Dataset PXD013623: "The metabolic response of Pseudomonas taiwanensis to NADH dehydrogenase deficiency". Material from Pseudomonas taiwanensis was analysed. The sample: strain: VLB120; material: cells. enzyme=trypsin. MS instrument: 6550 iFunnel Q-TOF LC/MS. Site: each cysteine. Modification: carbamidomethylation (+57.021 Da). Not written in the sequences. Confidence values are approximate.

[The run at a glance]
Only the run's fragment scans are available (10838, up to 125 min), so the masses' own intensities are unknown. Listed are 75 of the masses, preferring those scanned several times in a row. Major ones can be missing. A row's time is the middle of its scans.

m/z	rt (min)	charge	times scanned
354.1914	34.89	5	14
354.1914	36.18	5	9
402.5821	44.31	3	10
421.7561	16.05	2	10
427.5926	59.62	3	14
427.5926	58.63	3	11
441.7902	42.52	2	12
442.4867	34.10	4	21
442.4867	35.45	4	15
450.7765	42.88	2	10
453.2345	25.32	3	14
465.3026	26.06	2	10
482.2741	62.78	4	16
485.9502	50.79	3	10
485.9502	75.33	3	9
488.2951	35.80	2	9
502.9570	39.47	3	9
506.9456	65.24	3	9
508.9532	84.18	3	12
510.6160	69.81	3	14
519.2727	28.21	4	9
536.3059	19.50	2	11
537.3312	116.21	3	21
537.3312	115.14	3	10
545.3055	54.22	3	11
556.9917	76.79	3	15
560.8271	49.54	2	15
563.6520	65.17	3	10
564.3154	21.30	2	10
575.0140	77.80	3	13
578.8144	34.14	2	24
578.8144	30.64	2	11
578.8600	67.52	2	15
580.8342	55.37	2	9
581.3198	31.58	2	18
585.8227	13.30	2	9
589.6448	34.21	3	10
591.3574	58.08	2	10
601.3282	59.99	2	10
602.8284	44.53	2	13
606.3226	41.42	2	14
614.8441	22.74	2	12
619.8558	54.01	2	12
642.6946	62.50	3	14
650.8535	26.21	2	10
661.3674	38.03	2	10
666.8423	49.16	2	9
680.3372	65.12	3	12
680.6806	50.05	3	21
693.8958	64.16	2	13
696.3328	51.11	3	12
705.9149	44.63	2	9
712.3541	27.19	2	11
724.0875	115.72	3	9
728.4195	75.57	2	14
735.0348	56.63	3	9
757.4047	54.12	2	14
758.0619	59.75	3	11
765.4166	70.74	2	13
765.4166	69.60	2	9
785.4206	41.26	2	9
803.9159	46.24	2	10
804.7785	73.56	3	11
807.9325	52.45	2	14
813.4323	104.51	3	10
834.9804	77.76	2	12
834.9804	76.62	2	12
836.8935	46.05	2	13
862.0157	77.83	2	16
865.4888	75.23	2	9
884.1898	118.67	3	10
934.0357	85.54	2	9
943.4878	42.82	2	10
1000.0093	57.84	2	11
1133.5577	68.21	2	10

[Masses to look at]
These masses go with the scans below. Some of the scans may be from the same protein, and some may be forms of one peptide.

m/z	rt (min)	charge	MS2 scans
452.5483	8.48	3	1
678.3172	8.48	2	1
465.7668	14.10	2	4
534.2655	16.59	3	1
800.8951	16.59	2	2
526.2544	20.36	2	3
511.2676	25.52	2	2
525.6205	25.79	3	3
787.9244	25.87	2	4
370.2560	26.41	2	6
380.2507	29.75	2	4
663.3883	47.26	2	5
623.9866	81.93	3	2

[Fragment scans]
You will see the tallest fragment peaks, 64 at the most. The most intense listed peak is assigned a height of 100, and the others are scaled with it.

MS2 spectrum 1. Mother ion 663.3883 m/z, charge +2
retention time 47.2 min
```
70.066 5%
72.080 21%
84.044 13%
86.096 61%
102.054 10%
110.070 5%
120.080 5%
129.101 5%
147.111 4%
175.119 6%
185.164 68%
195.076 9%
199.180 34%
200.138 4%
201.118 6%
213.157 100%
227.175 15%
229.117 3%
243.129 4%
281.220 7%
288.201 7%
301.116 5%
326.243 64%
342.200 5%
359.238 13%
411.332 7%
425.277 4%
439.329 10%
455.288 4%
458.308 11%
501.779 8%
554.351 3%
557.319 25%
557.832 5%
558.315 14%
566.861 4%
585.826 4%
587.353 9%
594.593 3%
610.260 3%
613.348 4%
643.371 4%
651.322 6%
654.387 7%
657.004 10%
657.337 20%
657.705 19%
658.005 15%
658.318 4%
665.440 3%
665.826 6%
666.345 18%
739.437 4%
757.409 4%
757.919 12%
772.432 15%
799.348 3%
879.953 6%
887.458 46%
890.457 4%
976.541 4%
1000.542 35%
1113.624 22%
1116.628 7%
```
Peaks accounted for: Imm-V 72.080, Imm-E-H2O 84.044, Imm-L/I 86.096, Imm-E 102.054, y1 175.119, a2 185.164, int(LL-CO) 199.180, b2 213.157, int(LL) 227.175, int(LD) 229.117, y2 288.201, int(DGQ) 301.116, b3 326.243, int(LLD) 342.200, y3 359.238, a4 411.332, b4 439.329, y4 458.308, b5 554.351, y10²⁺ 557.319, y5 587.353, prec-H2O²⁺ 654.387, b7 739.437, y7 772.432, y8 887.458, y9 1000.542, y10 1113.624
Potential peptides:
#1 LVLLDGQEVALR - 99%

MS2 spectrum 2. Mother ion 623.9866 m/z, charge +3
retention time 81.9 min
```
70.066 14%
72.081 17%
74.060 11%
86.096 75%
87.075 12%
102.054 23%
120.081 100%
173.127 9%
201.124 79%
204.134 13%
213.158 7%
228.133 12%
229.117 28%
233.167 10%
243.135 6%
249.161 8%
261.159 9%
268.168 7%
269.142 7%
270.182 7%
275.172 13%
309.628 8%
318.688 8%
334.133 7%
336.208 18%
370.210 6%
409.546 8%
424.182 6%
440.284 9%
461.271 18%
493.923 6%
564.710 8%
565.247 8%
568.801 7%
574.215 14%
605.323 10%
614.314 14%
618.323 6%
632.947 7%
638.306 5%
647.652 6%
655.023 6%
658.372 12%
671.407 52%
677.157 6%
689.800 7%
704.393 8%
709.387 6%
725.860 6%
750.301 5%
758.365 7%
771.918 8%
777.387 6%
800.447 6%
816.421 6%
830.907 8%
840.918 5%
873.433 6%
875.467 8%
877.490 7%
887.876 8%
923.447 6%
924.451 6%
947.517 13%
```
Peaks accounted for: Imm-P 70.066, Imm-V 72.081, y1²⁺ 74.060, Imm-L/I 86.096, Imm-E 102.054, Imm-F 120.081, a2 201.124, y2 204.134, int(VAG) 228.133, b2 229.117, int(LF-CO) 233.167, int(LE) 243.135, int(LF) 261.159, y3 275.172, y7²⁺ 336.208, int(FFE) 424.182, y5 461.271, y7 671.407, b7-H2O 758.365, y8 800.447, b8 923.447, b8 13C 924.451, y9 947.517
Potential peptides:
#1 DLFLESAFFEPISVAGK - 99%

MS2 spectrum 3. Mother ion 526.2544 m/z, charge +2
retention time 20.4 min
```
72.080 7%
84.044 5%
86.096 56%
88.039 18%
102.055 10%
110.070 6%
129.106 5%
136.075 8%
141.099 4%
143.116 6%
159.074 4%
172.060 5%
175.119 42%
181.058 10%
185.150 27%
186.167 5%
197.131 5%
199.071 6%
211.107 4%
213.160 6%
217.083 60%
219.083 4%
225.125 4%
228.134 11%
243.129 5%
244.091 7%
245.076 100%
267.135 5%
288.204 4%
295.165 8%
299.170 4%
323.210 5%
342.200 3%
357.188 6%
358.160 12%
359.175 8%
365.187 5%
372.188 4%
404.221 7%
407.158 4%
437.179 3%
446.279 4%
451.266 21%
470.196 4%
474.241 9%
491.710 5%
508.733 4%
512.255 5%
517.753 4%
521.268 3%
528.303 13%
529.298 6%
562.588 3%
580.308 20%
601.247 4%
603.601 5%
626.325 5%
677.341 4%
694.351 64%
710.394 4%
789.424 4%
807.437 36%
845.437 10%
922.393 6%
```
Peaks accounted for: Imm-E-H2O 84.044, Imm-L/I 86.096, a1 88.039, Imm-E 102.055, Imm-Y 136.075, y1 175.119, a2 217.083, int(IN) 228.134, int(NE) 244.091, b2 245.076, y2 288.204, b3 358.160, y6²⁺ 404.221, int(NEY) 407.158, y3 451.266, y4 580.308, b5 601.247, y5 694.351, y6-H2O 789.424, y6 807.437
Potential peptides:
#1 DEINEYLR - 99%

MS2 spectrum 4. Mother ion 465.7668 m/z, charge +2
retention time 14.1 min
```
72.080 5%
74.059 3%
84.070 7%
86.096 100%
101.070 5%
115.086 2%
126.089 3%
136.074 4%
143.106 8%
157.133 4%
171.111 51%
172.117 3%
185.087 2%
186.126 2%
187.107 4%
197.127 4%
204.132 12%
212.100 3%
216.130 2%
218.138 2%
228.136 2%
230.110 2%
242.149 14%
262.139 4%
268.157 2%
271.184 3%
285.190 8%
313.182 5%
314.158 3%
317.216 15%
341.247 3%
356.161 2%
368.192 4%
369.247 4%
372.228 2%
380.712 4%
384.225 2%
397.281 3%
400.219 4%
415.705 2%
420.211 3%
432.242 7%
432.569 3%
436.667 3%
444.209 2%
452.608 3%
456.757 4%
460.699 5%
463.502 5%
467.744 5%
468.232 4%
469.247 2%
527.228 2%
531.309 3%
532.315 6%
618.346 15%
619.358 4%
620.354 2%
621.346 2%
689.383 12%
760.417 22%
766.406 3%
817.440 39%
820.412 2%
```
Peaks accounted for: Imm-V 72.080, Imm-L/I 86.096, b2 171.111, b2 13C 172.117, y2-NH3 187.107, y2 204.132, int(AAS) 230.110, b3 242.149, a4 285.190, b4 313.182, y3 317.216, y8²⁺ 380.712, b5 400.219, y4 432.242, prec-H2O²⁺ 456.757, y5 531.309, y6 618.346, y7 689.383, y8 760.417, b9-H2O 766.406, y9 817.440
Potential peptides:
#1 LGAASVDLGK - 99%

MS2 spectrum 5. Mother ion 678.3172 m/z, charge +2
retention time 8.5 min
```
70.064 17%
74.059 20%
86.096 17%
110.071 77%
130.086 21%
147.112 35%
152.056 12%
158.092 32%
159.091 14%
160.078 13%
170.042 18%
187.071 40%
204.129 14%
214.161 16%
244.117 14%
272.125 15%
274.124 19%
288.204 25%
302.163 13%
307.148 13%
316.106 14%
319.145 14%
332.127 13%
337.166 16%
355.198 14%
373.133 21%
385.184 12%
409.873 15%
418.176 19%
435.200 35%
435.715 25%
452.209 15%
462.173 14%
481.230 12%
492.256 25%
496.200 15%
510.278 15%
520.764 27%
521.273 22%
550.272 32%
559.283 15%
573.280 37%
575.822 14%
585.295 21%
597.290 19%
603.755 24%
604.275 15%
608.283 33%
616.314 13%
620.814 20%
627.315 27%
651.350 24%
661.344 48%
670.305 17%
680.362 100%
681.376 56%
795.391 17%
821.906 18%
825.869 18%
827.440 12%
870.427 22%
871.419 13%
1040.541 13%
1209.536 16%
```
Peaks accounted for: Imm-L/I 86.096, Imm-H 110.071, y1-NH3 130.086, y1 147.112, b2 187.071, y2 307.148, b4 373.133, y3-NH3 418.176, y3 435.200, y7²⁺ 435.715, y8²⁺ 492.256, y9²⁺ 520.764, y10²⁺ 585.295, y11²⁺ 620.814, y7 870.427, y9 1040.541, b11 1209.536
Potential peptides:
#1 DAEGLGQHLQCK - 99%

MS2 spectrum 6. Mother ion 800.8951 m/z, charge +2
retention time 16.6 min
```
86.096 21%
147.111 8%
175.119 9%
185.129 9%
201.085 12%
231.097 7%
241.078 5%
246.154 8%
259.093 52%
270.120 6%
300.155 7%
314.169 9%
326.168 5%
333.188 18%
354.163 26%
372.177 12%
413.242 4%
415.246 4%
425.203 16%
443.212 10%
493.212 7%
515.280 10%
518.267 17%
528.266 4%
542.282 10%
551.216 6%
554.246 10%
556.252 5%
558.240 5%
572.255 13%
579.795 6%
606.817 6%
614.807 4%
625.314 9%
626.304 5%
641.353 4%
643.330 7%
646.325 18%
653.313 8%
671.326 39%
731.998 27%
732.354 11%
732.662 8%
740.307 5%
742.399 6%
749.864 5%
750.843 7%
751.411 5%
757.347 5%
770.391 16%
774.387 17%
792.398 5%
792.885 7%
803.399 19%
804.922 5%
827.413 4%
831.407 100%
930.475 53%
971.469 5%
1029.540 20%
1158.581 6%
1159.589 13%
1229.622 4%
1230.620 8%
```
Peaks accounted for: Imm-L/I 86.096, y1 175.119, int(LA) 185.129, int(AE) 201.085, a2 231.097, b2-H2O 241.078, y2 246.154, b2 259.093, int(AEV) 300.155, int(ELA) 314.169, y3 333.188, b3-H2O 354.163, b3 372.177, int(LAEV) 413.242, b4-H2O 425.203, b4 443.212, y10²⁺ 515.280, y5 518.267, b5-H2O 554.246, b5 572.255, y11²⁺ 579.795, a6 643.330, y6 646.325, b6-H2O 653.313, b6 671.326, a7 742.399, b7 770.391, y7 774.387, b8 827.413, y8 831.407, y9 930.475, y10 1029.540, y11 1158.581, y12 1229.622
Potential peptides:
#1 EELAEVVGQQNASAR - 99%

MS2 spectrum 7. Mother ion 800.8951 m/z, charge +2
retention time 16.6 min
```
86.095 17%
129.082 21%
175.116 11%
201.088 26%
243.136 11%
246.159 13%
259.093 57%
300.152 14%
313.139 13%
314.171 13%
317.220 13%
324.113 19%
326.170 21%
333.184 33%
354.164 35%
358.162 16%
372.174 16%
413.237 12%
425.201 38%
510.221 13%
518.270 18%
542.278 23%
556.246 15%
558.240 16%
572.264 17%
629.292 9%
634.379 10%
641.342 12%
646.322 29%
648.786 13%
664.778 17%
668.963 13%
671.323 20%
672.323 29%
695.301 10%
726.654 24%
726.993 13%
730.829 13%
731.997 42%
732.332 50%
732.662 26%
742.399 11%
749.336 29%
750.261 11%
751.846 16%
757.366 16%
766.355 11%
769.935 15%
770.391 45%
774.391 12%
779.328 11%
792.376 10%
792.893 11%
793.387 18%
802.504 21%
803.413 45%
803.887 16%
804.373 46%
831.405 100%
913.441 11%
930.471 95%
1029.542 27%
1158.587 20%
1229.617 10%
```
Same precursor as scan 6 and at about the same time. Recurring here: scan 6's y5, y6, y7, y8, y9, y10, y11 and y12.
Peaks accounted for: Imm-L/I 86.095, y1 175.116, int(AE) 201.088, y2 246.159, b2 259.093, int(ELA) 314.171, y3 333.184, b3-H2O 354.164, b3 372.174, int(LAEV) 413.237, b4-H2O 425.201, y5 518.270, b5 572.264, y6-NH3 629.292, y6 646.322, b6 671.323, a7 742.399, y7-NH3 757.366, b7 770.391, y7 774.391, prec-NH3²⁺ 792.376, y8 831.405, y9-NH3 913.441, y9 930.471, y10 1029.542, y11 1158.587, y12 1229.617
Potential peptides:
#1 EELAEVVGQQNASAR - 99%

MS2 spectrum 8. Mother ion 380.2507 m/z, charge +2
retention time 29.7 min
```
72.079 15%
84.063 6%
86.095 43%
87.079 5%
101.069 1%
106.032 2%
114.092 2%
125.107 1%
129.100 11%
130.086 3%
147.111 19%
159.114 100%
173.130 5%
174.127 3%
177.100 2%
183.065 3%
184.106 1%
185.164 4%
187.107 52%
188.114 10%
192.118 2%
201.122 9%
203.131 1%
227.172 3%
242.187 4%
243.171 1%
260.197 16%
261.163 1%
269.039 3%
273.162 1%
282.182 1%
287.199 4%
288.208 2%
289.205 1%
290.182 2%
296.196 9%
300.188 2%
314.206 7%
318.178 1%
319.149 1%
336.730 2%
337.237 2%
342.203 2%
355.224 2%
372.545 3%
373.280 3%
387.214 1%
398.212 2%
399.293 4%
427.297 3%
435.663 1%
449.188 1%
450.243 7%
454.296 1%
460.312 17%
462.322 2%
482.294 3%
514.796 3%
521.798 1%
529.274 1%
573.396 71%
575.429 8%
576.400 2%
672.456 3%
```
Peaks accounted for: Imm-V 72.079, Imm-L/I 86.095, y1-H2O 129.100, y1-NH3 130.086, y1 147.111, a2 159.114, b2 187.107, int(IS) 201.122, int(IL) 227.172, y2-NH3 243.171, y2 260.197, b3-H2O 282.182, y5²⁺ 287.199, int(ISI-H2O) 296.196, b3 300.188, int(ISI) 314.206, y6²⁺ 336.730, y3 373.280, b4 387.214, y4 460.312, b5-H2O 482.294, y5 573.396, y6 672.456
Potential peptides:
#1 SVISILK - 99%

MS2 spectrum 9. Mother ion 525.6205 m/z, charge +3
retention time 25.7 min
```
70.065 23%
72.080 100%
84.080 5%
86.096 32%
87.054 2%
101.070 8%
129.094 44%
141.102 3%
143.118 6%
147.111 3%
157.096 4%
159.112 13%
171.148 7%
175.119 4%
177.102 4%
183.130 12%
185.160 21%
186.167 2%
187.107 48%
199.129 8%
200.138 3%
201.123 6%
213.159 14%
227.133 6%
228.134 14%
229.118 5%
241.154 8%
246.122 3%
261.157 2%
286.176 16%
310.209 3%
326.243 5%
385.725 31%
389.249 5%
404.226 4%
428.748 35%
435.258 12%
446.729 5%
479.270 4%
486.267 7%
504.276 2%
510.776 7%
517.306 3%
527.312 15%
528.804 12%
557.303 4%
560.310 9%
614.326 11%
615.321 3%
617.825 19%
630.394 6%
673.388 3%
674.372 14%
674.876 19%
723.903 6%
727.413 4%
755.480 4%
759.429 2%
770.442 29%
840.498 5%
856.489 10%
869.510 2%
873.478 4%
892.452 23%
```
Peaks accounted for: Imm-P 70.065, Imm-V 72.080, Imm-K-NH3 84.080, Imm-L/I 86.096, a2 101.070, y1 175.119, a3 200.138, b3 228.134, y3 389.249, y7²⁺ 446.729, y4-H2O 486.267, y4 504.276, y8²⁺ 510.776, y9²⁺ 560.310, y10²⁺ 617.825, y11²⁺ 674.372, y11²⁺ 13C 674.876, y12²⁺ 723.903, y13²⁺ 759.429, y7 892.452
Potential peptides:
#1 GAVIDVKPQYDITR - 98%

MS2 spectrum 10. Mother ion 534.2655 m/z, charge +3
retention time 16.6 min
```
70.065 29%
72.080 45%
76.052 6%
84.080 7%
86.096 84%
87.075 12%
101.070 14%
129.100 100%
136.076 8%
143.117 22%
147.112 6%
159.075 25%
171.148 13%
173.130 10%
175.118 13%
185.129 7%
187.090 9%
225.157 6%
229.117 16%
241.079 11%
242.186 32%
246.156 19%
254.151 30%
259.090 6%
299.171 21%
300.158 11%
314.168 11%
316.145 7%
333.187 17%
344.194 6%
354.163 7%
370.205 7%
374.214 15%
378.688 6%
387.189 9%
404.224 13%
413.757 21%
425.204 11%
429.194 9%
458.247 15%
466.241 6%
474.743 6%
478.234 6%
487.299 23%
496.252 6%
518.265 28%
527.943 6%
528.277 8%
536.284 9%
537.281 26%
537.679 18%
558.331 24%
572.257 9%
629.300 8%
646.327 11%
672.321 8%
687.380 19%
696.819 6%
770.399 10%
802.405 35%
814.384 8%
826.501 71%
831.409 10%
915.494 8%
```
The same neutral mass as scan 6, in a different charge state and at about the same time. Shared peaks include that scan's b5, b7, y1, y2, y3, y5, y6 and y8.
Peaks accounted for: Imm-V 72.080, Imm-L/I 86.096, Imm-Q 101.070, y1 175.118, b2-H2O 241.079, y2 246.156, b2 259.090, int(ELA) 314.168, y3 333.187, b3-H2O 354.163, y7-H2O²⁺ 378.688, y4 404.224, b4-H2O 425.204, y5 518.265, b5 572.257, y6-NH3 629.300, y6 646.327, b7 770.399, y8-NH3 814.384, y8 831.409
Potential peptides:
#1 EELAEVVGQQNASAR - 99%

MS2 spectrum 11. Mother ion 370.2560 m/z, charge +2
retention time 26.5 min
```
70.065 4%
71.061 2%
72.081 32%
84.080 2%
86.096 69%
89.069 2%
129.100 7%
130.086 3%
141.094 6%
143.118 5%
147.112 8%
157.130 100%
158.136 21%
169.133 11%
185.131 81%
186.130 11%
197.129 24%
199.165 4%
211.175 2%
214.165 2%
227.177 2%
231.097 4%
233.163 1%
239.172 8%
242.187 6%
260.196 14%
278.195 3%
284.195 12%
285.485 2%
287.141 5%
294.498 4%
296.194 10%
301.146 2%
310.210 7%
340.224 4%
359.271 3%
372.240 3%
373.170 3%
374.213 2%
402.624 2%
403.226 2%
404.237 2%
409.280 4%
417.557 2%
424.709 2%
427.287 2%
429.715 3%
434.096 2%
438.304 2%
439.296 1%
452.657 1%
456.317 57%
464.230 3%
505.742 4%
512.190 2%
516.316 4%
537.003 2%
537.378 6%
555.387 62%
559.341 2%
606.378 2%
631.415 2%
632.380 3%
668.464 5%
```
Peaks accounted for: Imm-P 70.065, Imm-V 72.081, Imm-K-NH3 84.080, Imm-L/I 86.096, y1-H2O 129.100, y1-NH3 130.086, y1 147.112, int(VP-CO) 169.133, b2 185.131, int(VP) 197.129, y2-H2O 242.187, y2 260.196, y5²⁺ 278.195, b3 284.195, int(VPV) 296.194, int(IVP) 310.210, y3 359.271, int(IVPV) 409.280, y4-H2O 438.304, y4-NH3 439.296, y4 456.317, y5 555.387, y6 668.464
Potential peptides:
#1 AIVPVLK - 85%
#2 ALVPVLK - 15%

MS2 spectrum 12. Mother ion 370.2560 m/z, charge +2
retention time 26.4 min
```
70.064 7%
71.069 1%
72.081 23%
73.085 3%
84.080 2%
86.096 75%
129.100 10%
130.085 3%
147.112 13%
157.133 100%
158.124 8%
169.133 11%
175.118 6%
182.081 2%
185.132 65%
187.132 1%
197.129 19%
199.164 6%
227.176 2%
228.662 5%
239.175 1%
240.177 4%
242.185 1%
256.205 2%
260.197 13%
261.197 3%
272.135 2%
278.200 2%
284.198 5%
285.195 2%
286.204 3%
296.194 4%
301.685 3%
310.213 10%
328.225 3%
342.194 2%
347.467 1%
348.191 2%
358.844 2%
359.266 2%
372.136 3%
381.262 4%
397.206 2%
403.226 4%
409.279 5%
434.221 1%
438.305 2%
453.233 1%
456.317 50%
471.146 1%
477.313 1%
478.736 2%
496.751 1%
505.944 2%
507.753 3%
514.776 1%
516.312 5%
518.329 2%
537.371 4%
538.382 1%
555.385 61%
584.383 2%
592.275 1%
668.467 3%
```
Same precursor as scan 11 and at about the same time. The peaks in common include scan 11's b3, y1, y2, y3, y4, y5, y5²⁺ and y6.
Peaks accounted for: Imm-P 70.064, Imm-V 72.081, Imm-V 13C 73.085, Imm-K-NH3 84.080, Imm-L/I 86.096, y1-H2O 129.100, y1-NH3 130.085, y1 147.112, a2 157.133, int(VP-CO) 169.133, int(VP) 197.129, y4²⁺ 228.662, y2-H2O 242.185, a3 256.205, y2 260.197, y5²⁺ 278.200, b3 284.198, int(IVP) 310.213, y3 359.266, int(IVPV) 409.279, y4-H2O 438.305, y4 456.317, y5 555.385, y6 668.467
Potential peptides:
#1 AIVPVLK - 85%
#2 ALVPVLK - 15%

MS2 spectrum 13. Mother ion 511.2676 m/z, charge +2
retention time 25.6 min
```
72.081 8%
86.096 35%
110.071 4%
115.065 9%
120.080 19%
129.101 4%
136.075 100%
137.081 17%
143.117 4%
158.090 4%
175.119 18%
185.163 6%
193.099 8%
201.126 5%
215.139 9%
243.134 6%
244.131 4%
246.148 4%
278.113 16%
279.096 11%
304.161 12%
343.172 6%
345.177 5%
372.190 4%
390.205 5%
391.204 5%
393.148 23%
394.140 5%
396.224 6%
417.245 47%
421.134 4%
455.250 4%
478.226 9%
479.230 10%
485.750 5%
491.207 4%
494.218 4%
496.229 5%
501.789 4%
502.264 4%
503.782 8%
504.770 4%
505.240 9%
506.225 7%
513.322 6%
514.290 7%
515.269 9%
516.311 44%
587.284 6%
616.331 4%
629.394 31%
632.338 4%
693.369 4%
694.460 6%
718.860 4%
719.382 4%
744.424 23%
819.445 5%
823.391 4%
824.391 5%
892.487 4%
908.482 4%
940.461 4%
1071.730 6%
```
Peaks accounted for: Imm-V 72.081, Imm-L/I 86.096, Imm-Y 136.075, y1-NH3 158.090, y1 175.119, int(LE-CO) 215.139, int(LE) 243.134, b3 278.113, int(YD) 279.096, y2 304.161, y3 417.245, a5 478.226, prec-H2O²⁺ 502.264, b5 506.225, y4 516.311, b6-H2O 587.284, y5 629.394, y6 744.424
Potential peptides:
#1 GGYDLVLER - 99%

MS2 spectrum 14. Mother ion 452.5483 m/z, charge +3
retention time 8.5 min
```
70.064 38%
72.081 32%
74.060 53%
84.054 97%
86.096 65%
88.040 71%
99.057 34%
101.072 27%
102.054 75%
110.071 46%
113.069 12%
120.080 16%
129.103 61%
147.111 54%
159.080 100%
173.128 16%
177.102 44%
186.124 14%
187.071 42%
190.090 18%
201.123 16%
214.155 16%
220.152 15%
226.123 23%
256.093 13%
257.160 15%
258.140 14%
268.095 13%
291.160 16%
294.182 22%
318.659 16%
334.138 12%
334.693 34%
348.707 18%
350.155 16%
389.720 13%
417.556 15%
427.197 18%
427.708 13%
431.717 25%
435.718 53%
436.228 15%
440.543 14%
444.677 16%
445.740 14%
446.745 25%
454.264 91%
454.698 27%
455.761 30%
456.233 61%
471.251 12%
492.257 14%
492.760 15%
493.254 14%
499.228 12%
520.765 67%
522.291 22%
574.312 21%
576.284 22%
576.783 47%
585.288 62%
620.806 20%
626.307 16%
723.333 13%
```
Same neutral mass as scan 5, in a different charge state and at about the same time. Recurring here: that scan's b2, y1, y7²⁺, y8²⁺, y9²⁺, y10²⁺ and y11²⁺.
Peaks accounted for: y1²⁺ 74.060, Imm-L/I 86.096, a1 88.040, Imm-Q 101.072, Imm-E 102.054, Imm-H 110.071, y1-H2O 129.103, y1 147.111, b2 187.071, y7-NH3²⁺ 427.197, y7²⁺ 435.718, int(LGQH) 436.228, y8²⁺ 492.257, y8²⁺ 13C 492.760, y9²⁺ 520.765, y10-H2O²⁺ 576.284, y10²⁺ 585.288, y11²⁺ 620.806
Potential peptides:
#1 DAEGLGQHLQCK - 98%

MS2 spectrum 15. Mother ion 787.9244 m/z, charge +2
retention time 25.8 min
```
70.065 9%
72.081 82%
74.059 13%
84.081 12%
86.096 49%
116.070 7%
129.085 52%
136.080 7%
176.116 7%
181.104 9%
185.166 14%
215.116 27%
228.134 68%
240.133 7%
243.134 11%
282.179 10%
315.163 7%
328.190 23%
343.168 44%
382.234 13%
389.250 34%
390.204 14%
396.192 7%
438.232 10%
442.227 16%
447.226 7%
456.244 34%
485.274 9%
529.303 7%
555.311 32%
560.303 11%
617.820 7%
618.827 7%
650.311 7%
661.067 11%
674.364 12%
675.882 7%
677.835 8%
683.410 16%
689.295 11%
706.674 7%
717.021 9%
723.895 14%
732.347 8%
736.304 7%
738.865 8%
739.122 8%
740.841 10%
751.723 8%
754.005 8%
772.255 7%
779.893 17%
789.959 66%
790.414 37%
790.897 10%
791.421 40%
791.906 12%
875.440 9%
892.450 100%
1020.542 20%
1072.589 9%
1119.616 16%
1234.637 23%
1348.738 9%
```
The same neutral mass as scan 9, in a different charge state and at about the same time. The peaks in common include scan 9's b3, y3, y7, y9²⁺, y10²⁺, y11²⁺ and y12²⁺.
Peaks accounted for: Imm-P 70.065, Imm-V 72.081, Imm-T 74.059, Imm-K-NH3 84.081, Imm-L/I 86.096, b3 228.134, y3 389.250, b5-H2O 438.232, b5 456.244, b6 555.311, y9²⁺ 560.303, y10²⁺ 617.820, y5-NH3 650.311, y11²⁺ 674.364, b7 683.410, y12²⁺ 723.895, y7 892.450, y8 1020.542, y9 1119.616, y10 1234.637
Potential peptides:
#1 GAVIDVKPQYDITR - 99%

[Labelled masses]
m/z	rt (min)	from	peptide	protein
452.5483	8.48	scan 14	DAEGLGQHLQCK	Glyceraldehyde-3-phosphate dehydrogenase (A0ABR6V8C6)
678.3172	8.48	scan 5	DAEGLGQHLQCK	Glyceraldehyde-3-phosphate dehydrogenase (A0ABR6V8C6)
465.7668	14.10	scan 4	LGAASVDLGK	Glyceraldehyde-3-phosphate dehydrogenase (A0ABR6V8C6)
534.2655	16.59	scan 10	EELAEVVGQQNASAR	Glyceraldehyde-3-phosphate dehydrogenase (A0ABR6V8C6)
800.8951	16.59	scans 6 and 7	EELAEVVGQQNASAR	Glyceraldehyde-3-phosphate dehydrogenase (A0ABR6V8C6)
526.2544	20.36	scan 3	DEINEYLR	Glyceraldehyde-3-phosphate dehydrogenase (A0ABR6V8C6)
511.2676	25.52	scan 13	GGYDLVLER	OmpH family outer membrane protein (A0ABR6VB85)
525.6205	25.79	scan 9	GAVIDVKPQYDITR	OmpH family outer membrane protein (A0ABR6VB85)
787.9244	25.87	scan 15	GAVIDVKPQYDITR	OmpH family outer membrane protein (A0ABR6VB85)
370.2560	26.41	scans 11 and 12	AIVPVLK	Glyceraldehyde-3-phosphate dehydrogenase (A0ABR6V8C6)
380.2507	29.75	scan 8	SVISILK	Glyceraldehyde-3-phosphate dehydrogenase (A0ABR6V8C6)
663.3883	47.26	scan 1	LVLLDGQEVALR	pheT
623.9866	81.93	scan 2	DLFLESAFFEPISVAGK	pheT

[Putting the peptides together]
- Scans 1 and 2: 2 peptides of Phenylalanine--tRNA ligase beta subunit (pheT, A0ABR6VD85). These scans cover residues 286-297 and 330-346 of its 793 residues.
- Scans 3, 4, 5, 6, 7, 8, 10, 11, 12 and 14: 6 peptides of Glyceraldehyde-3-phosphate dehydrogenase (HU747_14280, A0ABR6V8C6). These scans cover residues 53-59, 91-100, 120-134, 248-259, 302-308 and 401-408 of its 487 residues.
- Scans 9, 13 and 15: 2 peptides of OmpH family outer membrane protein (HU747_19140, A0ABR6VB85). These scans cover residues 135-157 of its 167 residues.